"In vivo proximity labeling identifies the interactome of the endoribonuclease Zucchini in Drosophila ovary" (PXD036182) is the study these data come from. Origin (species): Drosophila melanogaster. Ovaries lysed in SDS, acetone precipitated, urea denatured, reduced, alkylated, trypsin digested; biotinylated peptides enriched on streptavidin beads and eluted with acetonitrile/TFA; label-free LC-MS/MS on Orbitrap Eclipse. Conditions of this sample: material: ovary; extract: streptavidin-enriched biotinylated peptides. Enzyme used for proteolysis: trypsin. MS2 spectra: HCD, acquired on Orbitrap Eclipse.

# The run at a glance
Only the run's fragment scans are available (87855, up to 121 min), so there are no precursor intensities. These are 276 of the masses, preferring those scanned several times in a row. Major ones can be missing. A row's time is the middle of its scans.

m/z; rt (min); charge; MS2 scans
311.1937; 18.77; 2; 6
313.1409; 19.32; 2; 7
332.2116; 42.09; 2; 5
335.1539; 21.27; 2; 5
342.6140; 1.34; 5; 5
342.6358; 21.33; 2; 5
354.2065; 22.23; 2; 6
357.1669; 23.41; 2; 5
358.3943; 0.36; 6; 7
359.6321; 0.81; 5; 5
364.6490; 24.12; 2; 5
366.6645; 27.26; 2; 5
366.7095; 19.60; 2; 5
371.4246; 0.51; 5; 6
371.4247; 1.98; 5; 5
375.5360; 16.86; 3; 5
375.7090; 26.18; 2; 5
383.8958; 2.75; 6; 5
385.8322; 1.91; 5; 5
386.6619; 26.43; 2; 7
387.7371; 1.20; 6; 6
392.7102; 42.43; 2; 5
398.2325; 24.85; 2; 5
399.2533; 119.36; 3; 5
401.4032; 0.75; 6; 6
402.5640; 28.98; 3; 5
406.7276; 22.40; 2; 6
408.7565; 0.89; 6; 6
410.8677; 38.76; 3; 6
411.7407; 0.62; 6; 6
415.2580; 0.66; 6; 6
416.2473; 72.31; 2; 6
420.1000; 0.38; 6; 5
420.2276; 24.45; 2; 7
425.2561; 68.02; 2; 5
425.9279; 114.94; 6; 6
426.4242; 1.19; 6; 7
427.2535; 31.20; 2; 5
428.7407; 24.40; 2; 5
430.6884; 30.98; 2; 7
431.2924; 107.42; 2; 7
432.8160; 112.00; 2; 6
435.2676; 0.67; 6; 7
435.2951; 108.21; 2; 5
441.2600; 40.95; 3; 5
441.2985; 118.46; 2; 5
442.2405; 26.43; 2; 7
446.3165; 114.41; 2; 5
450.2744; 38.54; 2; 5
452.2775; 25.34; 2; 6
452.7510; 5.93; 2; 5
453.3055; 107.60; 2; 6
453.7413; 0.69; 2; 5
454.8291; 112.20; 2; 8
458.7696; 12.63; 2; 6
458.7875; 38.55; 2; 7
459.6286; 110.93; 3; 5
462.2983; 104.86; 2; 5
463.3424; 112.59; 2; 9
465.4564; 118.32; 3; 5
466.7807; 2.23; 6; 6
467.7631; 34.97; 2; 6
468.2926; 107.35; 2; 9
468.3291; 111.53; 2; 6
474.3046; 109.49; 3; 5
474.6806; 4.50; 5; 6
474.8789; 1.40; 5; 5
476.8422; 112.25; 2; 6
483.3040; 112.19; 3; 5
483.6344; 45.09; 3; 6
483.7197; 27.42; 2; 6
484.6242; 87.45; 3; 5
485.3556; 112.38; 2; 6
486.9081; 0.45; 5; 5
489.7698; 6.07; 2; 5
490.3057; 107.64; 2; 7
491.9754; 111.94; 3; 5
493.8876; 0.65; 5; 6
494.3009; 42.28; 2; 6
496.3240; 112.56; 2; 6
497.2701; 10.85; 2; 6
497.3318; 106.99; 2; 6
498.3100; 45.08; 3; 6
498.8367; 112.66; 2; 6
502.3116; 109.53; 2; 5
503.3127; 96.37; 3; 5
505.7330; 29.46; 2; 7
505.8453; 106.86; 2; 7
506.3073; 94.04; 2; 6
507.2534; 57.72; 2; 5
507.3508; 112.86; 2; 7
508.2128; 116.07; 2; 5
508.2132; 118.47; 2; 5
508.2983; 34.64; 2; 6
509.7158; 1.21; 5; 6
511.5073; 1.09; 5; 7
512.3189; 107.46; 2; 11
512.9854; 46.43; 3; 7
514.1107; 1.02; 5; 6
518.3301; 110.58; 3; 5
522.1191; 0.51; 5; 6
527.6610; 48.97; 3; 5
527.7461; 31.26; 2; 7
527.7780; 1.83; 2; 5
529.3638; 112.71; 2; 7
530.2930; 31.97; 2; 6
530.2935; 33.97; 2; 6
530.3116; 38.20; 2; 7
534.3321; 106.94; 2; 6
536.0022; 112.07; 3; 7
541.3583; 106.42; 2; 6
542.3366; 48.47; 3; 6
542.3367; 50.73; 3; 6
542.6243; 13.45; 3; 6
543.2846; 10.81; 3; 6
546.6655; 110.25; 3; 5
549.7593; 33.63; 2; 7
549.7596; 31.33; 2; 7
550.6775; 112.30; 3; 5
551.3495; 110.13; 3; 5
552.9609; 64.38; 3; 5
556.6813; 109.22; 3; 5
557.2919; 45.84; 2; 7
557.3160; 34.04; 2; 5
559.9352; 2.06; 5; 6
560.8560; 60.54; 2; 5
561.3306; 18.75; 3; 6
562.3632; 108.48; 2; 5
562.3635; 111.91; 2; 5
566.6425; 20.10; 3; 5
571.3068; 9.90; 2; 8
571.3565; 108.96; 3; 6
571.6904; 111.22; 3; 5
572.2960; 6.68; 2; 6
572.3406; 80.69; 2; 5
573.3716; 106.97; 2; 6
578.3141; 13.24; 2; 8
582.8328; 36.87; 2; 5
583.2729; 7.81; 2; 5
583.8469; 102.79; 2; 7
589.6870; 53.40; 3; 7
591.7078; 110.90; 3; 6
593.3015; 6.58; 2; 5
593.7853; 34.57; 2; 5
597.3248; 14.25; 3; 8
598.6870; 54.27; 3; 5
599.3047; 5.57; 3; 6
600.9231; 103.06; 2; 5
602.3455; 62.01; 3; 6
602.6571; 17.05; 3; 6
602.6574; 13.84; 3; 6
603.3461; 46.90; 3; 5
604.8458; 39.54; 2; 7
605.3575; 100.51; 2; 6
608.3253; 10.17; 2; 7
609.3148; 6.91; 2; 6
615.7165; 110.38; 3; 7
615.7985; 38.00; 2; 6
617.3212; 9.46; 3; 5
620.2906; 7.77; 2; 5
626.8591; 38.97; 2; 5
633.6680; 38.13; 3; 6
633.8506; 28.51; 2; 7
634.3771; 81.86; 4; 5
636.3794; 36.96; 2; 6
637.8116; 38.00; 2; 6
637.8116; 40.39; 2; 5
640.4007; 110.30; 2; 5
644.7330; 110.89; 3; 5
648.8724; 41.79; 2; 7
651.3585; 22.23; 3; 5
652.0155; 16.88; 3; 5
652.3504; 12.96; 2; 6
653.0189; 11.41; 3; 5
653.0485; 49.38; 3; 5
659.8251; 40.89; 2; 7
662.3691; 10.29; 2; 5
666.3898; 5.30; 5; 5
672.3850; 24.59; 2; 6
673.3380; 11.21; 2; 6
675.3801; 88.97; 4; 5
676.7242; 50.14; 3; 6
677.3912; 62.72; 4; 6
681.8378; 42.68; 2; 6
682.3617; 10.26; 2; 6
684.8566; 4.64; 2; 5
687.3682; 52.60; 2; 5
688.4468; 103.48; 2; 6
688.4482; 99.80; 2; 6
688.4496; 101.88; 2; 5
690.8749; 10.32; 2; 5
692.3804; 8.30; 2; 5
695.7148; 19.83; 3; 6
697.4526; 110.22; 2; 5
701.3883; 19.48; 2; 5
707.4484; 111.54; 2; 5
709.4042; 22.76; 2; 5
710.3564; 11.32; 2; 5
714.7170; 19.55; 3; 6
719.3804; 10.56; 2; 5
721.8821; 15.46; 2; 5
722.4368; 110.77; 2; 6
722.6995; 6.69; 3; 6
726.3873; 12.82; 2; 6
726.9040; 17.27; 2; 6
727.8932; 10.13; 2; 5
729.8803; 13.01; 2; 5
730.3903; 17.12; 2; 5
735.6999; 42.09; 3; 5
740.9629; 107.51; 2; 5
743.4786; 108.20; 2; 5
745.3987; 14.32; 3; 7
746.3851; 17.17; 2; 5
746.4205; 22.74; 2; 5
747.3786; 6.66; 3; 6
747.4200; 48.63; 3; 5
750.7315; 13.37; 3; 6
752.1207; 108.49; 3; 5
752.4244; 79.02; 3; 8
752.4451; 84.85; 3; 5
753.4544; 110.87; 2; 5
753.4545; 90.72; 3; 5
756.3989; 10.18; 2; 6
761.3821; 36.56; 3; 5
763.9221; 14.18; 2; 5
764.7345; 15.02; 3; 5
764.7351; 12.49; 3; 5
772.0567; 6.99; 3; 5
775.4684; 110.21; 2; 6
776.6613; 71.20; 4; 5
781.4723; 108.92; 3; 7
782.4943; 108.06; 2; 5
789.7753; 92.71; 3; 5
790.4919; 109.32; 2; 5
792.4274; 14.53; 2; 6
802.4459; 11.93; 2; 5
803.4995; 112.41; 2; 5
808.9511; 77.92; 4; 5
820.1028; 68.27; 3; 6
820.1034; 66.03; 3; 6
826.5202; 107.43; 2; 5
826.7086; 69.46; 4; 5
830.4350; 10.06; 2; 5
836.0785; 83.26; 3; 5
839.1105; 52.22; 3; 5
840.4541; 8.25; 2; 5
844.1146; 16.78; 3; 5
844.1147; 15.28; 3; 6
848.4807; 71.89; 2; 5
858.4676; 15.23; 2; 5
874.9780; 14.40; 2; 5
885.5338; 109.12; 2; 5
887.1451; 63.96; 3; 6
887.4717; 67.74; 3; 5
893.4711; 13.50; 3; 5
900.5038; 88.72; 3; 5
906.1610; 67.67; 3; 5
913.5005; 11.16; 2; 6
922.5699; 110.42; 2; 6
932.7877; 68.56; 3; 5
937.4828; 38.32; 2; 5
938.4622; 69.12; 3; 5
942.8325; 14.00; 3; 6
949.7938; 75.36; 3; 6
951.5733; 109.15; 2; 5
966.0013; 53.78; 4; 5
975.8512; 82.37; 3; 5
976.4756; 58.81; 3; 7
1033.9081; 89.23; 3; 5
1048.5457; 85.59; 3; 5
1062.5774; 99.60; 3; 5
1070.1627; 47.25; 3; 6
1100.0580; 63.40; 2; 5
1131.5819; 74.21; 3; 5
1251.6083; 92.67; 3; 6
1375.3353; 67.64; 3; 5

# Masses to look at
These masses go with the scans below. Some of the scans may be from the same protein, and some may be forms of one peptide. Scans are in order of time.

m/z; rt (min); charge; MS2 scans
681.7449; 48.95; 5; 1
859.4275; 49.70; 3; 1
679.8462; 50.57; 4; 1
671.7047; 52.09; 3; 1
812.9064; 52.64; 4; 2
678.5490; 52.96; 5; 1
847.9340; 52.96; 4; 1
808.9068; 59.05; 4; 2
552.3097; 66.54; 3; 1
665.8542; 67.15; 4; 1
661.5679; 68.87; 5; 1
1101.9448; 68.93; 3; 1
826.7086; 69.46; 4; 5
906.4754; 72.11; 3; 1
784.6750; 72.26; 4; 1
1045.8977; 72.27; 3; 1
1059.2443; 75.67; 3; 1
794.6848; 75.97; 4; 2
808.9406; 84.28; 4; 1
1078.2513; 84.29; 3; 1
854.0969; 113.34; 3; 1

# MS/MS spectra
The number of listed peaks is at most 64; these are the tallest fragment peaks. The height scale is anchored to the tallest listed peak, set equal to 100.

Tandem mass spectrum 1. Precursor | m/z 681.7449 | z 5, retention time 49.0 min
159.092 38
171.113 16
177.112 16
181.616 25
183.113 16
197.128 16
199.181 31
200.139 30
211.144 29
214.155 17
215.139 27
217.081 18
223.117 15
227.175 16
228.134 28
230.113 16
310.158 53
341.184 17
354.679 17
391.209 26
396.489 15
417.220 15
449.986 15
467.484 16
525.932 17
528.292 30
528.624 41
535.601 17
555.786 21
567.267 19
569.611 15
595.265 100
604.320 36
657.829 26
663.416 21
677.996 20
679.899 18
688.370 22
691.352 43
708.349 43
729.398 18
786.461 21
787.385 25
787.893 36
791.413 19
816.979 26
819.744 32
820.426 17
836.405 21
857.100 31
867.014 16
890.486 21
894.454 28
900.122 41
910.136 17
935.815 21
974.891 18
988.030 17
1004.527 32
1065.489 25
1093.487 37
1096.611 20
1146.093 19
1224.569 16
Proposed sequence: RAYM(ox)GLQIDYDLRGDYILEVNAKSPFGQR
How sure: fairly confident
Alternatives: none
From: Vitellogenin-3 (Yp3, P06607)
Matched peaks:
  604.320 y5+
  691.352 y6+ +S
  890.486 y8+ +AK
  1004.527 y9+ +N
  688.370 y18+++
  857.100 y22+++
  391.209 b3+ +RAY
  595.265 b5+ +M(ox)G
  708.349 b6+ +L
  354.679 b6++
  836.405 b7+ +Q
  567.267 a5+

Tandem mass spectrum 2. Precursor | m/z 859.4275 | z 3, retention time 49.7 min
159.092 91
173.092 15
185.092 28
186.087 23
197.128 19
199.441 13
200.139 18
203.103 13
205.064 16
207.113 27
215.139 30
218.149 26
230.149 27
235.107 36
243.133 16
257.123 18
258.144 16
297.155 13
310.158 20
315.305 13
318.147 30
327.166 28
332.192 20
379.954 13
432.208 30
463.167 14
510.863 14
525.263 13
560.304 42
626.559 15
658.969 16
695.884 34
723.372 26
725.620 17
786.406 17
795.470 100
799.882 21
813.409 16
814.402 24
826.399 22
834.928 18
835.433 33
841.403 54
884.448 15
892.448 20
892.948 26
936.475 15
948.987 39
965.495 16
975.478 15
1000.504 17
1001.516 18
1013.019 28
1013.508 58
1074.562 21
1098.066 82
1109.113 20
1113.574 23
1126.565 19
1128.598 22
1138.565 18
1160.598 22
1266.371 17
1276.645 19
Proposed sequence: AYM(ox)GLQIDYDLRGDYILEVNAK
How sure: fairly confident
Alternatives: none
From: Vitellogenin-3 (Yp3, P06607)
Matched peaks:
  218.149 y2+ +AK
  332.192 y3+ +N
  560.304 y5+ +EV
  695.884 y12++
  834.928 y14++ +YD
  892.448 y15++ +D
  948.987 y16++ +I
  1013.019 y17++ +Q
  1098.066 y19++ +GL
  235.107 b2+ +AY
  200.139 y2-H2O+
  207.113 a2+
  318.147 internal M(ox)GL
  835.433 y14++ isotope
  892.948 y15++ isotope

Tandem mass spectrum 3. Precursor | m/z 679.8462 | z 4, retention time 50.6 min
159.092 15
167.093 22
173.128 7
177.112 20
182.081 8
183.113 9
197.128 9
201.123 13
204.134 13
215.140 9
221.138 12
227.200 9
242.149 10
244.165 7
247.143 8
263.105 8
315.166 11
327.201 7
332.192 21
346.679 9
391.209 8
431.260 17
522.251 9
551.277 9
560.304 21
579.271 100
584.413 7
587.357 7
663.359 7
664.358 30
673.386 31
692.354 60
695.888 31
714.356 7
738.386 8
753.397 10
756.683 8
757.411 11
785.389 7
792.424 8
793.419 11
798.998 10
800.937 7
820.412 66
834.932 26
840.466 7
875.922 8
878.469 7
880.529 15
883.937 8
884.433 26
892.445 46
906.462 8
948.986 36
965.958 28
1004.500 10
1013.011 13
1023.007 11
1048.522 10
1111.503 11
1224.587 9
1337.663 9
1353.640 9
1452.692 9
Compared with scan 2, this peptide measures about 140.10 Da heavier. Shared peaks include that scan's y3+, y5+, y12++, y14++, y15++, y16++ and y17++.
Proposed sequence: RAYMGLQIDYDLRGDYILEVNAK
How sure: fairly confident
Alternatives: none
From: Vitellogenin-3 (Yp3, P06607)
Matched peaks:
  332.192 y3+ +NAK
  431.260 y4+ +V
  560.304 y5+ +E
  673.386 y6+ +L
  695.888 y12++
  753.397 y13++ +D
  834.932 y14++ +Y
  892.445 y15++ +D
  948.986 y16++ +I
  1013.011 y17++ +Q
  391.209 b3+ +RAY
  522.251 b4+ +M
  579.271 b5+ +G
  692.354 b6+ +L
  346.679 b6++
  820.412 b7+ +Q
  1048.522 b9+ +ID
  884.433 b15++
  965.958 b16++ +Y
  201.123 y2-NH3+
  315.166 y3-NH3+
  883.937 y15-NH3++
  1004.500 y17-NH3++
  875.922 b15-NH3++
  551.277 a5+
  664.358 a6+
  242.149 internal LQ

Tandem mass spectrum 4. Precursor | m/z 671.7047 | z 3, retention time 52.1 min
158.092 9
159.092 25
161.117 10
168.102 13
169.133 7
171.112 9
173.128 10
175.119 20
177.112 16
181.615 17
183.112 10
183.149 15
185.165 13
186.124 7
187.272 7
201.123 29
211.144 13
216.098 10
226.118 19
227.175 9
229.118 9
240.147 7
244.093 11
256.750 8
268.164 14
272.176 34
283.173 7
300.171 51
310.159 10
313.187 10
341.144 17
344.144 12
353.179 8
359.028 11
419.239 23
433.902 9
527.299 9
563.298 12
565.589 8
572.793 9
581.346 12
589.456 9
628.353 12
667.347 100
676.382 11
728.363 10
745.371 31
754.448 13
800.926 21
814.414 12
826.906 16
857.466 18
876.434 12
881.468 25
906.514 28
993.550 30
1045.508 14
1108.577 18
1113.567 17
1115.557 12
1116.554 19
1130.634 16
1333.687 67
Proposed sequence: IWLGPLPQDSPYVKPFR
How sure: confident
Alternatives: none
From: Uridine diphosphate glucose pyrophosphatase NUDT14 (CG42813-RA, F2FB73)
Matched peaks:
  175.119 y1+ +R
  419.239 y3+ +PF
  906.514 y7+
  993.550 y8+ +S
  1108.577 y9+ +D
  1333.687 y11+ +PQ
  667.347 y11++
  800.926 y14++ +GPL
  857.466 y15++ +L
  300.171 b2+ +IW
  158.092 y1-NH3+
  272.176 a2+
  171.112 internal LG
  183.149 internal PL-CO
  211.144 internal PL
  216.098 internal QD-CO
  226.118 internal PQ
  244.093 internal QD
  268.164 internal LGP
  341.144 internal PQD
  159.092 Imm-W

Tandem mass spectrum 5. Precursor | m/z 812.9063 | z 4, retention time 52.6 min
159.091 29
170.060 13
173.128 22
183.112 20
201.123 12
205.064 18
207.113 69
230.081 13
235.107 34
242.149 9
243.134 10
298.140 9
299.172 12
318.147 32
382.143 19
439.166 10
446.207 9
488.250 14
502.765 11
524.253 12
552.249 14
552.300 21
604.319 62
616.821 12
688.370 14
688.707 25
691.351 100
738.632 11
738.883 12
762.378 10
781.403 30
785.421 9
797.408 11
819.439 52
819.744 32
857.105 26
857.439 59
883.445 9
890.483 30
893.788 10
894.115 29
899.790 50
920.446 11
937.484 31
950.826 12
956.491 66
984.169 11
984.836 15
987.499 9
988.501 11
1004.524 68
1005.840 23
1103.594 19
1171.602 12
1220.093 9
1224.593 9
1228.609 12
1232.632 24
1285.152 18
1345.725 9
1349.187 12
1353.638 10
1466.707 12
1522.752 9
Compared with scan 1, the neutral mass is about 156.09 Da lighter. Recurring here: scan 1's y5+, y6+, y8+, y9+, y18+++ and y22+++. Shifted by that mass: scan 1's b5+ to 439.166 (b4+ here), b6+ to 552.249 (b5+ here).
Proposed sequence: AYM(ox)GLQIDYDLRGDYILEVNAKSPFGQR
How sure: confident
Alternatives: none
From: Vitellogenin-3 (Yp3, P06607)
Matched peaks:
  604.319 y5+
  691.351 y6+ +S
  819.439 y7+ +K
  890.483 y8+ +A
  1004.524 y9+ +N
  502.765 y9++
  1103.594 y10+ +V
  552.300 y10++
  1232.632 y11+ +E
  616.821 y11++
  1345.725 y12+ +L
  688.370 y18+++
  1228.609 y21++ +DYD
  1285.152 y22++ +I
  857.105 y22+++
  1349.187 y23++ +Q
  899.790 y23+++
  937.484 y24+++ +L
  956.491 y25+++ +G
  235.107 b2+ +AY
  382.143 b3+ +M(ox)
  439.166 b4+ +G
  552.249 b5+ +L
  987.499 y9-NH3+
  1220.093 y21-NH3++
  488.250 b5-CH4SO+
  207.113 a2+
  524.253 a5+
  205.064 internal M(ox)G
  242.149 internal LQ
  243.134 internal LE
  299.172 internal GLQ
  318.147 internal M(ox)GL
  446.207 internal M(ox)GLQ
  688.707 y18+++ isotope
  857.439 y22+++ isotope
  988.501 y9-NH3+ isotope

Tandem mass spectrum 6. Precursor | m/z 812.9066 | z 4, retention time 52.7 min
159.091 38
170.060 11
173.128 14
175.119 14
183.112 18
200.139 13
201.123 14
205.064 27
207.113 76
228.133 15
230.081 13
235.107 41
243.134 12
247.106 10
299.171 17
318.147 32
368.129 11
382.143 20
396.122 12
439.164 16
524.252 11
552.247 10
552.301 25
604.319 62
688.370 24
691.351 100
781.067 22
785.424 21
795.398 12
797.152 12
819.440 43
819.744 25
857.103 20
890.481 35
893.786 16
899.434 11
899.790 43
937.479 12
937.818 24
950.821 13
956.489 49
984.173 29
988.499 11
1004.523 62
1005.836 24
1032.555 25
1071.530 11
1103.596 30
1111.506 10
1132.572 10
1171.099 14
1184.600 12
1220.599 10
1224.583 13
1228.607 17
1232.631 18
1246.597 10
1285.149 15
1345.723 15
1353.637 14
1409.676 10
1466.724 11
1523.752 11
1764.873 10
Same precursor as scan 5 and at about the same time. Shared peaks include scan 5's y12+, y18+++, y21++, y22++, y22+++, y23+++, y24+++ and y25+++.
Proposed sequence: AYM(ox)GLQIDYDLRGDYILEVNAKSPFGQR
How sure: confident
Alternatives: none
From: Vitellogenin-3 (Yp3, P06607)
Matched peaks:
  175.119 y1+ +R
  604.319 y5+
  691.351 y6+ +S
  819.440 y7+ +K
  890.481 y8+ +A
  1004.523 y9+ +N
  1103.596 y10+ +V
  552.301 y10++
  1232.631 y11+ +E
  1345.723 y12+ +L
  688.370 y18+++
  1171.099 y20++ +YD
  781.067 y20+++
  1228.607 y21++ +D
  1285.149 y22++ +I
  857.103 y22+++
  899.790 y23+++ +Q
  937.479 y24+++ +L
  956.489 y25+++ +G
  235.107 b2+ +AY
  382.143 b3+ +M(ox)
  439.164 b4+ +G
  552.247 b5+ +L
  318.147 b3-CH4SO+
  207.113 a2+
  524.252 a5+
  200.139 internal AK
  205.064 internal M(ox)G
  243.134 internal LE
  299.171 internal GLQ
  368.129 internal YM(ox)G
  937.818 y24+++ isotope

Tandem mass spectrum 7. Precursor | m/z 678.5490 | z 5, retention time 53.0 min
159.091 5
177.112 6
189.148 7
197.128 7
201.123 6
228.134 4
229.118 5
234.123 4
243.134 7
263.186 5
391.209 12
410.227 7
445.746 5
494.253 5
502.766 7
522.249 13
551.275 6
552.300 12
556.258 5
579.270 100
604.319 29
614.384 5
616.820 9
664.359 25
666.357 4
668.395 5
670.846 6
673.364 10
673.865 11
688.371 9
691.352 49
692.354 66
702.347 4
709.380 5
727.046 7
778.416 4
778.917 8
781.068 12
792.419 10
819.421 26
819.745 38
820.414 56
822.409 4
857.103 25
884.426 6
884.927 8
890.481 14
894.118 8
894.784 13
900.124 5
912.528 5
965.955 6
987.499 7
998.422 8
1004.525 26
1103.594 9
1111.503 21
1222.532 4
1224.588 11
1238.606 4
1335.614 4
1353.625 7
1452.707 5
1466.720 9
Against scan 1, this peptide measures about 15.98 Da lighter. The peaks in common include that scan's b3+, y5+, y6+, y8+, y9+, y18+++ and y22+++. Shifted by that mass: scan 1's b6+ to 692.354, b7+ to 820.414.
Proposed sequence: RAYMGLQIDYDLRGDYILEVNAKSPFGQR
How sure: confident
Alternatives: none
From: Vitellogenin-3 (Yp3, P06607)
Matched peaks:
  604.319 y5+
  691.352 y6+ +S
  410.227 y7++ +K
  890.481 y8+ +A
  445.746 y8++
  1004.525 y9+ +N
  502.766 y9++
  1103.594 y10+ +V
  552.300 y10++
  616.820 y11++ +E
  673.364 y12++ +L
  688.371 y18+++
  781.068 y20+++ +YD
  857.103 y22+++ +ID
  391.209 b3+ +RAY
  522.249 b4+ +M
  579.270 b5+ +G
  692.354 b6+ +L
  820.414 b7+ +Q
  884.426 b15++
  965.955 b16++ +Y
  900.124 b23+++
  987.499 y9-NH3+
  494.253 y9-NH3++
  664.359 y12-H2O++
  551.275 a5+
  792.419 a7+
  201.123 internal ID-CO
  229.118 internal ID
  243.134 internal LE
  673.865 y12++ isotope
  884.927 b15++ isotope

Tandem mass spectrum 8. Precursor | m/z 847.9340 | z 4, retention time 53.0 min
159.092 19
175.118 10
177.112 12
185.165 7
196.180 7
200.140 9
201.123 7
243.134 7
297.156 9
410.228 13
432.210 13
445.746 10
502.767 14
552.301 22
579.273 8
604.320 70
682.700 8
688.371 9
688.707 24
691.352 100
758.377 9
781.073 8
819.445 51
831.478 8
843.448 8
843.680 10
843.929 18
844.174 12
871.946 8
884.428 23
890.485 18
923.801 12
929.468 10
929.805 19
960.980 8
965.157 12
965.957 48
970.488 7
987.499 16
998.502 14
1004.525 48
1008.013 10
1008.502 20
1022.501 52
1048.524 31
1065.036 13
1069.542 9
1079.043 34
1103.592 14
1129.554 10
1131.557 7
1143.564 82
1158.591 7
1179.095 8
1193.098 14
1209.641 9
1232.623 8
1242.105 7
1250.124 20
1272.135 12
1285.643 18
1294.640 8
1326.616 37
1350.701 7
The same neutral mass as scan 7, in a different charge state and at about the same time. Recurring here: that scan's y8+, y8++, y9+, y9++, y10+, y10++, y18+++ and y20+++.
Proposed sequence: RAYMGLQIDYDLRGDYILEVNAKSPFGQR
How sure: confident
Alternatives: none
From: Vitellogenin-3 (Yp3, P06607)
Matched peaks:
  175.118 y1+ +R
  604.320 y5+
  691.352 y6+ +S
  819.445 y7+ +K
  410.228 y7++
  890.485 y8+ +A
  445.746 y8++
  1004.525 y9+ +N
  502.767 y9++
  1103.592 y10+ +V
  552.301 y10++
  688.371 y18+++
  781.073 y20+++ +YD
  579.273 b5+
  1048.524 b9+
  1326.616 b11+ +YD
  884.428 b15++
  965.957 b16++ +Y
  1022.501 b17++ +I
  1079.043 b18++ +L
  1143.564 b19++ +E
  1193.098 b20++ +V
  1250.124 b21++ +N
  1285.643 b22++ +A
  987.499 y9-NH3+
  843.680 parent-NH3++++
  200.140 internal AK
  243.134 internal LE
  843.929 parent-NH3++++ isotope
  844.174 parent-NH3++++ 2nd isotope

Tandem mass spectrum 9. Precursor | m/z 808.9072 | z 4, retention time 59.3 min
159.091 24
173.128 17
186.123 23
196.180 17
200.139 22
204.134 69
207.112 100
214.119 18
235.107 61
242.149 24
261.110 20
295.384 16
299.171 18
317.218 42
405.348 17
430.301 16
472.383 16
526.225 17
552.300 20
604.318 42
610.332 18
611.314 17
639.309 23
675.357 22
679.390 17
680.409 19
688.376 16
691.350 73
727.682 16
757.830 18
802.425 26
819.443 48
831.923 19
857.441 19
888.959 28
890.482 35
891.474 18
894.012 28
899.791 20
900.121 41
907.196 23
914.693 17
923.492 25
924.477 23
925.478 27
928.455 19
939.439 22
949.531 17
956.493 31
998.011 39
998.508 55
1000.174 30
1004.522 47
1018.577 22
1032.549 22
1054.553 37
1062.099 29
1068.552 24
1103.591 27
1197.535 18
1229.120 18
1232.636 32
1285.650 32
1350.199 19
Against scan 5, this peptide measures about 16.00 Da lighter. Shared peaks include scan 5's y8+, y9+, y10+, y10++, y11+, y18+++, y23+++ and y25+++.
Proposed sequence: AYMGLQIDYDLRGDYILEVNAKSPFGQR
How sure: fairly confident
Alternatives: none
From: Vitellogenin-3 (Yp3, P06607)
Matched peaks:
  604.318 y5+
  691.350 y6+ +S
  819.443 y7+ +K
  890.482 y8+ +A
  1004.522 y9+ +N
  1103.591 y10+ +V
  552.300 y10++
  1232.636 y11+ +E
  688.376 y18+++
  899.791 y23+++
  956.493 y25+++ +GL
  1000.174 y26+++ +M
  235.107 b2+ +AY
  802.425 y7-NH3+
  207.112 a2+
  299.171 internal GLQ
  900.121 y23+++ isotope

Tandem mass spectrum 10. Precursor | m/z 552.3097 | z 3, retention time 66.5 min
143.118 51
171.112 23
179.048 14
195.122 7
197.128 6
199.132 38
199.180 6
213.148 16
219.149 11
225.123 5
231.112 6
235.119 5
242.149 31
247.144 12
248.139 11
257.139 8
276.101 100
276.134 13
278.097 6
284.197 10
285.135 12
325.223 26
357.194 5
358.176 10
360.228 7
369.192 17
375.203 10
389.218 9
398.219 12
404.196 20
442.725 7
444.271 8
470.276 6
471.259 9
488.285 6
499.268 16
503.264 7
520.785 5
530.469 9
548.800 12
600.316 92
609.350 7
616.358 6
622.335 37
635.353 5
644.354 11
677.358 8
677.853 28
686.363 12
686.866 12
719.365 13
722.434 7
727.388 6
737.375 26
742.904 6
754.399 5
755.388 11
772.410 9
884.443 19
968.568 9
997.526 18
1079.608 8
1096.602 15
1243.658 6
Proposed sequence: GLIQFVLFHPVKPC(cam)
How sure: confident
Alternatives: none
From: Ribosome biogenesis protein BOP1 homolog (CG5033, Q7K0Y1)
Matched peaks:
  179.048 y1+ +C(cam)
  276.101 y2+ +P
  404.196 y3+ +K
  503.264 y4+ +V
  600.316 y5+ +P
  737.375 y6+ +H
  369.192 y6++
  884.443 y7+ +F
  442.725 y7++
  997.526 y8+ +L
  499.268 y8++
  1096.602 y9+ +V
  548.800 y9++
  1243.658 y10+ +F
  622.335 y10++
  686.363 y11++ +Q
  742.904 y12++ +I
  171.112 b2+ +GL
  284.197 b3+ +I
  677.853 y11-NH3++
  143.118 a2+
  197.128 internal PV
  219.149 internal FV-CO
  235.119 internal HP
  242.149 internal IQ
  247.144 internal FV
  248.139 internal QF-CO
  257.139 internal FH-CO
  276.134 internal QF
  285.135 internal FH
  325.223 internal PVK
  360.228 internal FVL
  375.203 internal QFV
  389.218 internal IQF
  398.219 internal LFH
  488.285 internal IQFV
  686.866 y11++ isotope

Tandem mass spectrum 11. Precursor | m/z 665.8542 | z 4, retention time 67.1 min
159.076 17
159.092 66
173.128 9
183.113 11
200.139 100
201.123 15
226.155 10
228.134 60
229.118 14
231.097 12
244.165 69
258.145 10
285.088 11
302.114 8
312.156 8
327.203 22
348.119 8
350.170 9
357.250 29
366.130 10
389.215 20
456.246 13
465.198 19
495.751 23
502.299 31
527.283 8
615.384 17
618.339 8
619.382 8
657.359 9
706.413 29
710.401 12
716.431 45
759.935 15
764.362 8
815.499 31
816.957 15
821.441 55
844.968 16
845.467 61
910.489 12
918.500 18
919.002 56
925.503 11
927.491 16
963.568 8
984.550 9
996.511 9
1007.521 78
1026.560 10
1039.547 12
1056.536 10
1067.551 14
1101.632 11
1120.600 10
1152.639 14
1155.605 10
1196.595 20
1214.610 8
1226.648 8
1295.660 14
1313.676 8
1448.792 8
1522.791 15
Proposed sequence: NIVEAAAVRDITEASIWDSYVLPK
How sure: confident
Alternatives: none
From: Small ribosomal subunit protein eS26 (RpS26, P13008)
Matched peaks:
  244.165 y2+ +PK
  357.250 y3+ +L
  619.382 y5+ +YV
  706.413 y6+ +S
  821.441 y7+ +D
  1007.521 y8+ +W
  1120.600 y9+ +I
  1067.551 y19++
  228.134 b2+ +NI
  327.203 b3+ +V
  456.246 b4+ +E
  527.283 b5+ +A
  1039.547 b10+
  1152.639 b11+ +I
  226.155 y2-H2O+
  495.751 y8-NH3++
  618.339 b12-H2O++
  1522.791 b15-H2O+
  200.139 a2+
  173.128 internal SI-CO
  183.113 internal SI-H2O
  201.123 internal SI
  229.118 internal VE
  231.097 internal TE
  302.114 internal WD
  348.119 internal DSY-H2O
  350.170 internal SYV
  366.130 internal DSY
  465.198 internal DSYV
  159.092 Imm-W
Another precursor seems to contribute: SAFGNVNRWFVTILNQK [z=3] - b2+ 159.076, y3+ 389.215, y4+ 502.299, y5+ 615.384, y6+ 716.431, y7+ 815.499

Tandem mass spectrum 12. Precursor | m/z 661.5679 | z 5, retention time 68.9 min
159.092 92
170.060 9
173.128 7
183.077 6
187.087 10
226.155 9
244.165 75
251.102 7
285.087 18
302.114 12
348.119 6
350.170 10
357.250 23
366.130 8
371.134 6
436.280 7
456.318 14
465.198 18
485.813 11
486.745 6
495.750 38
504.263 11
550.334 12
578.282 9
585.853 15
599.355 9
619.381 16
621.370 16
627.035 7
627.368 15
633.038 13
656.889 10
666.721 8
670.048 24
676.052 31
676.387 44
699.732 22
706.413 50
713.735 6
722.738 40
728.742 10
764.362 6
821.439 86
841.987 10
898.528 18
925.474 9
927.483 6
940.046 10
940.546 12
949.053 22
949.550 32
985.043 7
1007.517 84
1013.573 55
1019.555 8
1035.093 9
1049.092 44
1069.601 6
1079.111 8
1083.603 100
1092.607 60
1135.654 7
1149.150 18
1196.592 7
Compared with scan 11, this peptide measures about 643.42 Da heavier. The peaks in common include scan 11's y2+, y3+, y5+, y6+, y7+ and y8+.
Proposed sequence: KFVIRNIVEAAAVRDITEASIWDSYVLPK
How sure: confident
Alternatives: none
From: Small ribosomal subunit protein eS26 (RpS26, P13008)
Matched peaks:
  244.165 y2+ +PK
  357.250 y3+ +L
  456.318 y4+ +V
  619.381 y5+ +Y
  706.413 y6+ +S
  821.439 y7+ +D
  1007.517 y8+ +W
  504.263 y8++
  436.280 b7++
  485.813 b8++ +V
  550.334 b9++ +E
  585.853 b10++ +A
  621.370 b11++ +A
  656.889 b12++ +A
  841.987 b15++ +VRD
  898.528 b16++ +I
  599.355 b16+++
  949.053 b17++ +T
  633.038 b17+++
  1013.573 b18++ +E
  676.052 b18+++
  1049.092 b19++ +A
  699.732 b19+++
  1092.607 b20++ +S
  728.742 b20+++
  1149.150 b21++ +I
  226.155 y2-H2O+
  495.750 y8-NH3++
  940.046 b17-H2O++
  940.546 b17-NH3++
  1083.603 b20-H2O++
  251.102 internal SY
  302.114 internal WD
  348.119 internal DSY-H2O
  350.170 internal SYV
  366.130 internal DSY
  465.198 internal DSYV
  159.092 Imm-W
  676.387 b18+++ isotope
  949.550 b17++ isotope

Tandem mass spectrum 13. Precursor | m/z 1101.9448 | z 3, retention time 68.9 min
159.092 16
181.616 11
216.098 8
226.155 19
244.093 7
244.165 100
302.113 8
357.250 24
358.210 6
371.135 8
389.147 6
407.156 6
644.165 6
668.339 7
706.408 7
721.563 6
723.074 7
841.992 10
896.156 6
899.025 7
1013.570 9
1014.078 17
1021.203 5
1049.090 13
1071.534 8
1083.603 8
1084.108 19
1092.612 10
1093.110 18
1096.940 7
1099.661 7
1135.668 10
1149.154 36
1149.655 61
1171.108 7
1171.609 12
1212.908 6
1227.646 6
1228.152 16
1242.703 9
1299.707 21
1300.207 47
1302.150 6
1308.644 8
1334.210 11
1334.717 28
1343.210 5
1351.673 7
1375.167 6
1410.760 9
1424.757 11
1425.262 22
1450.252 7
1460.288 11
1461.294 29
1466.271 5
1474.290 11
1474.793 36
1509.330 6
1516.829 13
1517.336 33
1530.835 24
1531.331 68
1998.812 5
The same neutral mass as scan 12, at another charge and at about the same time. The peaks in common include scan 12's b15++, b18++, b19++, b20++, b21++, y2+, y3+ and y6+.
Proposed sequence: KFVIRNIVEAAAVRDITEASIWDSYVLPK
How sure: fairly confident
Alternatives: none
From: Small ribosomal subunit protein eS26 (RpS26, P13008)
Matched peaks:
  244.165 y2+ +PK
  357.250 y3+ +L
  706.408 y6+ +SYV
  1099.661 b9+
  841.992 b15++
  1013.570 b18++ +ITE
  1049.090 b19++ +A
  1092.612 b20++ +S
  1149.154 b21++ +I
  1299.707 b23++ +WD
  1343.210 b24++ +S
  1424.757 b25++ +Y
  1474.290 b26++ +V
  1530.835 b27++ +L
  226.155 y2-H2O+
  358.210 b3-NH3+
  1083.603 b20-H2O++
  1084.108 b20-NH3++
  1334.210 b24-H2O++
  1334.717 b24-NH3++
  371.135 internal WDS-H2O
  389.147 internal WDS
  159.092 Imm-W
  1014.078 b18++ isotope
  1093.110 b20++ isotope
  1149.655 b21++ isotope
  1300.207 b23++ isotope
  1425.262 b25++ isotope
  1474.793 b26++ isotope
  1531.331 b27++ isotope

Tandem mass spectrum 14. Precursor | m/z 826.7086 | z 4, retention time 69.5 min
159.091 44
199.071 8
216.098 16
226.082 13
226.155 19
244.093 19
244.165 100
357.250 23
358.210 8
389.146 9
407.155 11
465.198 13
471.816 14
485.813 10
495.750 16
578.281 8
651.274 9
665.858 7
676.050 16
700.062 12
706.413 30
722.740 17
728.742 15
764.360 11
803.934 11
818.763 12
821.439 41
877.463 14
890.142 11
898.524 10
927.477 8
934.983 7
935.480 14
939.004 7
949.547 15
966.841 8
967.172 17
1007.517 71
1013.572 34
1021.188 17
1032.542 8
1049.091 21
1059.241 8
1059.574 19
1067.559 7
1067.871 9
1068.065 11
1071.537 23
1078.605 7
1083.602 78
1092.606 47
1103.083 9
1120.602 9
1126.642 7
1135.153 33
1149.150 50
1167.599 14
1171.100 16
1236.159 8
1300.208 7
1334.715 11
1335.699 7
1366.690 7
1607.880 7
The same neutral mass as scan 12, at another charge. Recurring here: that scan's b20++, b20+++, b21++, y2+, y3+, y6+, y7+ and y8+.
Proposed sequence: KFVIRNIVEAAAVRDITEASIWDSYVLPK
How sure: fairly confident
Alternatives: none
From: Small ribosomal subunit protein eS26 (RpS26, P13008)
Matched peaks:
  244.165 y2+ +PK
  357.250 y3+ +L
  706.413 y6+ +SYV
  821.439 y7+ +D
  1007.517 y8+ +W
  1120.602 y9+ +I
  1067.559 y19++
  1103.083 y20++ +A
  1167.599 y21++ +E
  1059.241 y28+++
  485.813 b8++
  898.524 b16++
  1013.572 b18++ +TE
  676.050 b18+++
  1049.091 b19++ +A
  1092.606 b20++ +S
  728.742 b20+++
  1149.150 b21++ +I
  226.155 y2-H2O+
  495.750 y8-NH3++
  358.210 b3-NH3+
  1083.602 b20-H2O++
  1334.715 b24-NH3++
  389.146 internal WDS
  465.198 internal DSYV
  159.091 Imm-W
  1059.574 y28+++ isotope
  1068.065 y19++ isotope

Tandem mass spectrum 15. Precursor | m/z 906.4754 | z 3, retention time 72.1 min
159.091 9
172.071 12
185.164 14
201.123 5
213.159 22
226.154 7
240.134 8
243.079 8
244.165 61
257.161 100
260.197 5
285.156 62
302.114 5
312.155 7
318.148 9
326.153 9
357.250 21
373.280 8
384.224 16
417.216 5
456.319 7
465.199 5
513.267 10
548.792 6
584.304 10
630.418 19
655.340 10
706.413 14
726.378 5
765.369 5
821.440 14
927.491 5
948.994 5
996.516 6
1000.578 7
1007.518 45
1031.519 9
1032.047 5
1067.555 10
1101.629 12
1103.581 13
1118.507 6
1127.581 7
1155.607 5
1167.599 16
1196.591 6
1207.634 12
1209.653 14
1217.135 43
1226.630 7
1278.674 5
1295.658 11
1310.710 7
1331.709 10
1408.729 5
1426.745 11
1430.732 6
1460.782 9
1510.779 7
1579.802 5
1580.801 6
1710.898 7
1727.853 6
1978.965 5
Against scan 11, the neutral mass is about 57.02 Da heavier. Recurring here: scan 11's y2+, y3+, y6+, y7+, y8+ and y19++. Shifted by that mass: scan 11's b2+ to 285.156, b3+ to 384.224, b4+ to 513.267, b5+ to 584.304, b11+ to 1209.653.
Proposed sequence: (cam)-NIVEAAAVRDITEASIWDSYVLPK
How sure: fairly confident
Alternatives: none
From: Small ribosomal subunit protein eS26 (RpS26, P13008)
Matched peaks:
  244.165 y2+ +PK
  357.250 y3+ +L
  456.319 y4+ +V
  706.413 y6+ +SY
  821.440 y7+ +D
  1007.518 y8+ +W
  1207.634 y10+ +SI
  1278.674 y11+ +A
  996.516 y17++
  1032.047 y18++ +A
  1067.555 y19++ +A
  1167.599 y21++ +EA
  1217.135 y22++ +V
  172.071 b1+ +(cam)-N
  285.156 b2+ +I
  384.224 b3+ +V
  513.267 b4+ +E
  584.304 b5+ +A
  655.340 b6+ +A
  726.378 b7+ +A
  548.792 b10++ +VRD
  1209.653 b11+ +I
  1310.710 b12+ +T
  1510.779 b14+ +EA
  1710.898 b16+ +SI
  948.994 b17++ +W
  226.154 y2-H2O+
  1103.581 y9-NH3+
  1579.802 b15-H2O+
  1580.801 b15-NH3+
  257.161 a2+
  185.164 internal IV-CO
  201.123 internal SI
  213.159 internal IV
  302.114 internal WD
  465.199 internal DSYV
  159.091 Imm-W

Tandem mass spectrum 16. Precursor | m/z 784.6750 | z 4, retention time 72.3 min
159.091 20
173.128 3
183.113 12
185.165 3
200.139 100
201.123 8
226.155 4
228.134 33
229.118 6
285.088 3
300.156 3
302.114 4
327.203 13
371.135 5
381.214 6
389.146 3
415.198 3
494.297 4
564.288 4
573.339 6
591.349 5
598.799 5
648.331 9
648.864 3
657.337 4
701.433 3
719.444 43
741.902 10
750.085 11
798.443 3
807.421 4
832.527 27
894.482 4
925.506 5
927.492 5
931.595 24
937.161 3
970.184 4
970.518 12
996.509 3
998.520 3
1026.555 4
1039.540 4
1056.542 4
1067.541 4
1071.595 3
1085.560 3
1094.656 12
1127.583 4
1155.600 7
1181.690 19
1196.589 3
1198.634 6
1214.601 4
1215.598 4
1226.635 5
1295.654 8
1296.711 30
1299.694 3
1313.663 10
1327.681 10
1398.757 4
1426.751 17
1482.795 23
Compared with scan 11, the neutral mass is about 475.28 Da heavier. The peaks in common include scan 11's b2+ and b3+. Shifted by that mass: scan 11's y2+ to 719.444 (y6+ here), y3+ to 832.527 (y7+ here), y5+ to 1094.656 (y9+ here), y6+ to 1181.690 (y10+ here), y7+ to 1296.711 (y11+ here).
Proposed sequence: NIVEAAAVRDITEASIWDSYVLPKLYAK
How sure: fairly confident
Alternatives: none
From: Small ribosomal subunit protein eS26 (RpS26, P13008)
Matched peaks:
  381.214 y3+ +YAK
  494.297 y4+ +L
  719.444 y6+ +PK
  832.527 y7+ +L
  931.595 y8+ +V
  1094.656 y9+ +Y
  1181.690 y10+ +S
  591.349 y10++
  1296.711 y11+ +D
  648.864 y11++
  1482.795 y12+ +W
  741.902 y12++
  798.443 y13++ +I
  937.161 y25+++
  970.184 y26+++ +V
  228.134 b2+ +NI
  327.203 b3+ +V
  201.123 y2-NH3+
  200.139 a2+
  226.155 internal PK
  229.118 internal VE
  300.156 internal VEA
  302.114 internal WD
  371.135 internal WDS-H2O
  389.146 internal WDS
  415.198 internal IWD
  573.339 internal PKLYA
  159.091 Imm-W
  970.518 y26+++ isotope

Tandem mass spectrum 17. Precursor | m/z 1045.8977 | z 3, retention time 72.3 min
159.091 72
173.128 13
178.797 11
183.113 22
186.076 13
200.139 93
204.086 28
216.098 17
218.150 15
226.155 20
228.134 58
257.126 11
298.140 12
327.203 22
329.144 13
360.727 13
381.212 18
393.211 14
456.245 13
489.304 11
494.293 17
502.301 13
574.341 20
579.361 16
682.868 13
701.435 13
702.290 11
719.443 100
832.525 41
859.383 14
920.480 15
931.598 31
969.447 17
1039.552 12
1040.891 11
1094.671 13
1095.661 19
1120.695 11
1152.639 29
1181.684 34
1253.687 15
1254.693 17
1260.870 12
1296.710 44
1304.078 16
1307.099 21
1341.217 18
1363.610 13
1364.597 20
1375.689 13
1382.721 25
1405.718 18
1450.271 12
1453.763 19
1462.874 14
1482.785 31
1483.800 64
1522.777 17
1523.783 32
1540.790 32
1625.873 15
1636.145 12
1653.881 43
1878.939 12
The same neutral mass as scan 16, at another charge and at about the same time. Recurring here: that scan's y4+, y6+, y7+, y8+, y9+, y10+, y11+ and y12+.
Proposed sequence: NIVEAAAVRDITEASIWDSYVLPKLYAK
How sure: confident
Alternatives: none
From: Small ribosomal subunit protein eS26 (RpS26, P13008)
Matched peaks:
  218.150 y2+ +AK
  381.212 y3+ +Y
  494.293 y4+ +L
  719.443 y6+ +PK
  832.525 y7+ +L
  931.598 y8+ +V
  1094.671 y9+ +Y
  1181.684 y10+ +S
  1296.710 y11+ +D
  1482.785 y12+ +W
  228.134 b2+ +NI
  327.203 b3+ +V
  456.245 b4+ +E
  1039.552 b10+
  1152.639 b11+ +I
  1253.687 b12+ +T
  1382.721 b13+ +E
  1453.763 b14+ +A
  1540.790 b15+ +S
  1653.881 b16+ +I
  920.480 b17++ +W
  682.868 b13-H2O++
  1522.777 b15-H2O+
  1523.783 b15-NH3+
  200.139 a2+
  1625.873 a16+
  226.155 internal PK
  502.301 internal PKLY
  159.091 Imm-W
  1254.693 b12+ isotope

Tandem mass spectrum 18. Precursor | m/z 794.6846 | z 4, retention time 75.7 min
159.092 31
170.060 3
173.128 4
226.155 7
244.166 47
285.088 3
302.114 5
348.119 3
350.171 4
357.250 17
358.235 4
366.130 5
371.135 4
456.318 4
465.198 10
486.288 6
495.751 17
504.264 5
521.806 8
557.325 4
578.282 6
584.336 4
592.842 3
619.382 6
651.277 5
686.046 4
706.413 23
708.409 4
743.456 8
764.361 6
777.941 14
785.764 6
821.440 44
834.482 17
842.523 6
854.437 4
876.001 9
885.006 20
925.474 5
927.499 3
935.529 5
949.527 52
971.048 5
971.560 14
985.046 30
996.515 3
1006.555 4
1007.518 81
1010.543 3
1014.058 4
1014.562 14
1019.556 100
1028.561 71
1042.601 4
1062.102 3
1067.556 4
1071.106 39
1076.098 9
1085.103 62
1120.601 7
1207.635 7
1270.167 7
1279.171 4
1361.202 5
Compared with scan 12, this peptide measures about 128.09 Da lighter. Recurring here: scan 12's y2+, y3+, y4+, y5+, y6+, y7+, y8+ and y8++. Shifted by that mass, divided by the ion's charge: scan 12's b9++ to 486.288 (b8++ here), b10++ to 521.806 (b9++ here), b11++ to 557.325 (b10++ here), b12++ to 592.842 (b11++ here), b15++ to 777.941 (b14++ here).
Proposed sequence: FVIRNIVEAAAVRDITEASIWDSYVLPK
How sure: confident
Alternatives: none
From: Small ribosomal subunit protein eS26 (RpS26, P13008)
Matched peaks:
  244.166 y2+ +PK
  357.250 y3+ +L
  456.318 y4+ +V
  619.382 y5+ +Y
  706.413 y6+ +S
  821.440 y7+ +D
  1007.518 y8+ +W
  504.264 y8++
  1120.601 y9+ +I
  1207.635 y10+ +S
  1067.556 y19++
  743.456 b6+
  842.523 b7+ +V
  971.560 b8+ +E
  486.288 b8++
  1042.601 b9+ +A
  521.806 b9++
  557.325 b10++ +A
  592.842 b11++ +A
  777.941 b14++ +VRD
  834.482 b15++ +I
  885.006 b16++ +T
  949.527 b17++ +E
  985.046 b18++ +A
  1028.561 b19++ +S
  686.046 b19+++
  1085.103 b20++ +I
  785.764 b21+++ +W
  1279.171 b23++ +DS
  1010.543 b27+++
  226.155 y2-H2O+
  495.751 y8-NH3++
  876.001 b16-H2O++
  1019.556 b19-H2O++
  1076.098 b20-H2O++
  1270.167 b23-H2O++
  302.114 internal WD
  348.119 internal DSY-H2O
  350.171 internal SYV
  366.130 internal DSY
  465.198 internal DSYV
  159.092 Imm-W

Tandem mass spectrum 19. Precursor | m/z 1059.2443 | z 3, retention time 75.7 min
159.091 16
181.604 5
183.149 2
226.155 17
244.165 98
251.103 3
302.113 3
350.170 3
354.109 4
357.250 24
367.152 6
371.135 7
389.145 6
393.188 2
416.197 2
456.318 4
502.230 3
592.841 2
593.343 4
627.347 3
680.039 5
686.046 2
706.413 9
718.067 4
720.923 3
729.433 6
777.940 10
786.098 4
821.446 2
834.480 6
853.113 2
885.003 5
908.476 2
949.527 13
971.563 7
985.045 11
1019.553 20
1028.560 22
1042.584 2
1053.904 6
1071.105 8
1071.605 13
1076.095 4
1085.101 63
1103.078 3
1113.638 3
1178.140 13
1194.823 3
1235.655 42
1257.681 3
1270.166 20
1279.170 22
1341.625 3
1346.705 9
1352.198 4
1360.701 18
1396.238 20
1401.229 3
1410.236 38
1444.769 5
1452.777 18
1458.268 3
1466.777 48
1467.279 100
Same neutral mass as scan 18, in a different charge state and at about the same time. Shared peaks include scan 18's b19++, b20++, b23++, y2+, y3+, y4+, y6+ and y7+.
Proposed sequence: FVIRNIVEAAAVRDITEASIWDSYVLPK
How sure: confident
Alternatives: none
From: Small ribosomal subunit protein eS26 (RpS26, P13008)
Matched peaks:
  244.165 y2+ +PK
  357.250 y3+ +L
  456.318 y4+ +V
  706.413 y6+ +SY
  821.446 y7+ +D
  1103.078 y20++
  971.563 b8+
  1113.638 b10+ +AA
  592.841 b11++ +A
  777.940 b14++ +VRD
  834.480 b15++ +I
  885.003 b16++ +T
  949.527 b17++ +E
  985.045 b18++ +A
  1028.560 b19++ +S
  1085.101 b20++ +I
  1178.140 b21++ +W
  1235.655 b22++ +D
  1279.170 b23++ +S
  1360.701 b24++ +Y
  1410.236 b25++ +V
  1466.777 b26++ +L
  226.155 y2-H2O+
  1019.553 b19-H2O++
  1076.095 b20-H2O++
  1270.166 b23-H2O++
  1352.198 b24-NH3++
  1401.229 b25-H2O++
  1458.268 b26-NH3++
  251.103 internal SY
  302.113 internal WD
  350.170 internal SYV
  371.135 internal WDS-H2O
  389.145 internal WDS
  502.230 internal SIWD
  159.091 Imm-W
  1467.279 b26++ isotope

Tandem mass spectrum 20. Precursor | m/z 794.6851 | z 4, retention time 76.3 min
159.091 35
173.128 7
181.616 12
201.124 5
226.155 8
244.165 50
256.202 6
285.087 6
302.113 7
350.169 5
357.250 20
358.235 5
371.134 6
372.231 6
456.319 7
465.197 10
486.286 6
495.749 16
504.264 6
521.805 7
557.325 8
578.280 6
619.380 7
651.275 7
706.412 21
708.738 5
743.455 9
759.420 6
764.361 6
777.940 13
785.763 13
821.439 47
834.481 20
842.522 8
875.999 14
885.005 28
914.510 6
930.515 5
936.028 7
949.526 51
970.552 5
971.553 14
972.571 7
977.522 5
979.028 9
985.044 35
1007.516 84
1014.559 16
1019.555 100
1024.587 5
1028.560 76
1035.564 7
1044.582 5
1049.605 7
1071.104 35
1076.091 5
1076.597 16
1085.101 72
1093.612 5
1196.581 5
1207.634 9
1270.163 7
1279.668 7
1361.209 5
Same neutral mass as scan 19, at another charge. Recurring here: scan 19's b18++, b19++, b20++, y2+, y3+, y4+, y6+ and y7+.
Proposed sequence: FVIRNIVEAAAVRDITEASIWDSYVLPK
How sure: confident
Alternatives: none
From: Small ribosomal subunit protein eS26 (RpS26, P13008)
Matched peaks:
  244.165 y2+ +PK
  357.250 y3+ +L
  456.319 y4+ +V
  619.380 y5+ +Y
  706.412 y6+ +S
  821.439 y7+ +D
  1007.516 y8+ +W
  504.264 y8++
  1207.634 y10+ +SI
  743.455 b6+
  372.231 b6++
  842.522 b7+ +V
  486.286 b8++ +E
  521.805 b9++ +A
  557.325 b10++ +A
  777.940 b14++
  834.481 b15++ +I
  885.005 b16++ +T
  949.526 b17++ +E
  985.044 b18++ +A
  1028.560 b19++ +S
  1085.101 b20++ +I
  785.763 b21+++ +W
  226.155 y2-H2O+
  495.749 y8-NH3++
  1024.587 b9-H2O+
  875.999 b16-H2O++
  1019.555 b19-H2O++
  1076.091 b20-H2O++
  1076.597 b20-NH3++
  1270.163 b23-H2O++
  173.128 internal SI-CO
  201.124 internal SI
  302.113 internal WD
  350.169 internal SYV
  465.197 internal DSYV
  159.091 Imm-W

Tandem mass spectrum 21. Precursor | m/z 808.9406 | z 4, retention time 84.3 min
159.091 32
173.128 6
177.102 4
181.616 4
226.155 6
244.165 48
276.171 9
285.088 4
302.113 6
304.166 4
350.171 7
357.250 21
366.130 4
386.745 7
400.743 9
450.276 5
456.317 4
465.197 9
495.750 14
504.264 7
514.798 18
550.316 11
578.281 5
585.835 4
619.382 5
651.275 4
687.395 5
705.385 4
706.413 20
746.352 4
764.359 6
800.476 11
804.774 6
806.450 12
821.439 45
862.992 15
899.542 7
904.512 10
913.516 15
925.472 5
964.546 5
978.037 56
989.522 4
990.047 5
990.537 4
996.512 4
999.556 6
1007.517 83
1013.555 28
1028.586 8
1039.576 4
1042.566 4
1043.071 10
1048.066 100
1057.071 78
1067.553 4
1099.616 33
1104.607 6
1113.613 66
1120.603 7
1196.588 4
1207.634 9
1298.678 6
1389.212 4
Proposed sequence: (cam)-FVIRNIVEAAAVRDITEASIWDSYVLPK
How sure: tentative
Alternatives: none
From: Small ribosomal subunit protein eS26 (RpS26, P13008), if the peptide is right
Matched peaks:
  244.165 y2+ +PK
  357.250 y3+ +L
  456.317 y4+ +V
  619.382 y5+ +Y
  706.413 y6+ +S
  821.439 y7+ +D
  1007.517 y8+ +W
  504.264 y8++
  1120.603 y9+ +I
  1207.634 y10+ +S
  1067.553 y19++
  304.166 b2+ +(cam)-FV
  687.395 b5+ +IRN
  800.476 b6+ +I
  400.743 b6++
  899.542 b7+ +V
  450.276 b7++
  1028.586 b8+ +E
  514.798 b8++
  1099.616 b9+ +A
  550.316 b9++
  585.835 b10++ +A
  806.450 b14++
  862.992 b15++ +I
  913.516 b16++ +T
  978.037 b17++ +E
  1013.555 b18++ +A
  1057.071 b19++ +S
  1113.613 b20++ +I
  804.774 b21+++ +W
  1389.212 b24++ +DSY
  226.155 y2-H2O+
  495.750 y8-NH3++
  904.512 b16-H2O++
  1048.066 b19-H2O++
  1104.607 b20-H2O++
  1298.678 b23-H2O++
  177.102 a1+
  276.171 a2+
  302.113 internal WD
  350.171 internal SYV
  366.130 internal DSY
  465.197 internal DSYV
  159.091 Imm-W

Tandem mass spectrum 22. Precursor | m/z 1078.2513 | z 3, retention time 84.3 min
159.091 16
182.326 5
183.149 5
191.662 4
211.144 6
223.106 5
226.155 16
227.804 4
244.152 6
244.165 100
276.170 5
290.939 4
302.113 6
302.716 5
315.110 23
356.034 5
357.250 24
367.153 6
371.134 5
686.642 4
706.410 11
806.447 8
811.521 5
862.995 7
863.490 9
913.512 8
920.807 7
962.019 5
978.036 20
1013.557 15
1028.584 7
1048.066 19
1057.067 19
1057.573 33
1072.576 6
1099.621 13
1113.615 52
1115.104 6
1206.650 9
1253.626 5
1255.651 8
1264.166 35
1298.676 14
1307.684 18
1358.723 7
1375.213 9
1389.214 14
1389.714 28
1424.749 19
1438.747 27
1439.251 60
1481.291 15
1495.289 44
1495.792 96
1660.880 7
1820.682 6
Proposed sequence: no confident match

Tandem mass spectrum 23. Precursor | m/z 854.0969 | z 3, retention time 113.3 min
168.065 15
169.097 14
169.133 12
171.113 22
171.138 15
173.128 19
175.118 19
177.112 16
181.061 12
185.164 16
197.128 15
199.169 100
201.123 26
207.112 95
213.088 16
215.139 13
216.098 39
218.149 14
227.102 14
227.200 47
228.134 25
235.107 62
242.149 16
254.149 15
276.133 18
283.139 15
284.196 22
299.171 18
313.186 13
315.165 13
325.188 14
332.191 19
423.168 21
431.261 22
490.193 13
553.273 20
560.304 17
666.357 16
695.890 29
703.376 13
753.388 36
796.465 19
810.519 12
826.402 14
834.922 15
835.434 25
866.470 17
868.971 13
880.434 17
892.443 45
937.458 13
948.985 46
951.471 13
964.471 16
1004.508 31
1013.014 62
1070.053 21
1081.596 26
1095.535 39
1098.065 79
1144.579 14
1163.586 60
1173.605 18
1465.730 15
Against scan 2, this peptide measures about 15.99 Da lighter. Recurring here: scan 2's y3+, y5+, y12++, y14++, y15++, y16++, y17++ and y19++.
Proposed sequence: AYMGLQIDYDLRGDYILEVNAK
How sure: confident
Alternatives: none
From: Vitellogenin-3 (Yp3, P06607)
Matched peaks:
  218.149 y2+ +AK
  332.191 y3+ +N
  431.261 y4+ +V
  560.304 y5+ +E
  695.890 y12++
  834.922 y14++ +YD
  892.443 y15++ +D
  948.985 y16++ +I
  1013.014 y17++ +Q
  1098.065 y19++ +GL
  1163.586 y20++ +M
  235.107 b2+ +AY
  423.168 b4+ +MG
  201.123 y2-NH3+
  315.165 y3-NH3+
  1004.508 y17-NH3++
  207.112 a2+
  171.113 internal GL
  242.149 internal LQ
  299.171 internal GLQ

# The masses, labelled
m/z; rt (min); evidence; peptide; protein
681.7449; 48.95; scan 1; RAYM(ox)GLQIDYDLRGDYILEVNAKSPFGQR; Yp3
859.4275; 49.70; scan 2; AYM(ox)GLQIDYDLRGDYILEVNAK; Yp3
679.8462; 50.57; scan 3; RAYMGLQIDYDLRGDYILEVNAK; Yp3
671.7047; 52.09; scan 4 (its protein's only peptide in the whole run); IWLGPLPQDSPYVKPFR; Uridine diphosphate glucose pyrophosphatase NUDT14 (F2FB73) (rests on one peptide)
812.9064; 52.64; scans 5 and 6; AYM(ox)GLQIDYDLRGDYILEVNAKSPFGQR; Yp3
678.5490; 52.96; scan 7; RAYMGLQIDYDLRGDYILEVNAKSPFGQR; Yp3
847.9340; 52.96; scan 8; RAYMGLQIDYDLRGDYILEVNAKSPFGQR; Yp3
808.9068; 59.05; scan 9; AYMGLQIDYDLRGDYILEVNAKSPFGQR; Yp3
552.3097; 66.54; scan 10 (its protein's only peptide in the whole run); GLIQFVLFHPVKPC(cam); CG5033 (rests on one peptide)
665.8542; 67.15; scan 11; NIVEAAAVRDITEASIWDSYVLPK; RpS26
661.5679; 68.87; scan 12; KFVIRNIVEAAAVRDITEASIWDSYVLPK; RpS26
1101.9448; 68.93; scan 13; KFVIRNIVEAAAVRDITEASIWDSYVLPK; RpS26
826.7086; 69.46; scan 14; KFVIRNIVEAAAVRDITEASIWDSYVLPK; RpS26
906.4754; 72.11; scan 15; (cam)-NIVEAAAVRDITEASIWDSYVLPK; RpS26
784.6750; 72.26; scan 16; NIVEAAAVRDITEASIWDSYVLPKLYAK; RpS26
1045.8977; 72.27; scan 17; NIVEAAAVRDITEASIWDSYVLPKLYAK; RpS26
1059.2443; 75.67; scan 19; FVIRNIVEAAAVRDITEASIWDSYVLPK; RpS26
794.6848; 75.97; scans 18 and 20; FVIRNIVEAAAVRDITEASIWDSYVLPK; RpS26
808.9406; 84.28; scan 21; (cam)-FVIRNIVEAAAVRDITEASIWDSYVLPK (only a guess); RpS26, if the peptide is right
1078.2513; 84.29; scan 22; unlabelled; -
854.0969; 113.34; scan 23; AYMGLQIDYDLRGDYILEVNAK; Yp3

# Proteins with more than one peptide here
- Scans 1, 2, 3, 5, 6, 7, 8, 9 and 23: 4 peptides of Vitellogenin-3 (Yp3, P06607). These scans cover residues 375-403 of its 420 residues.
- Scans 11, 12, 13, 14, 15, 16, 17, 18, 19 and 20: 4 peptides of Small ribosomal subunit protein eS26 (RpS26, P13008). These scans cover residues 38-70 of its 114 residues. Scan 21 may belong here too.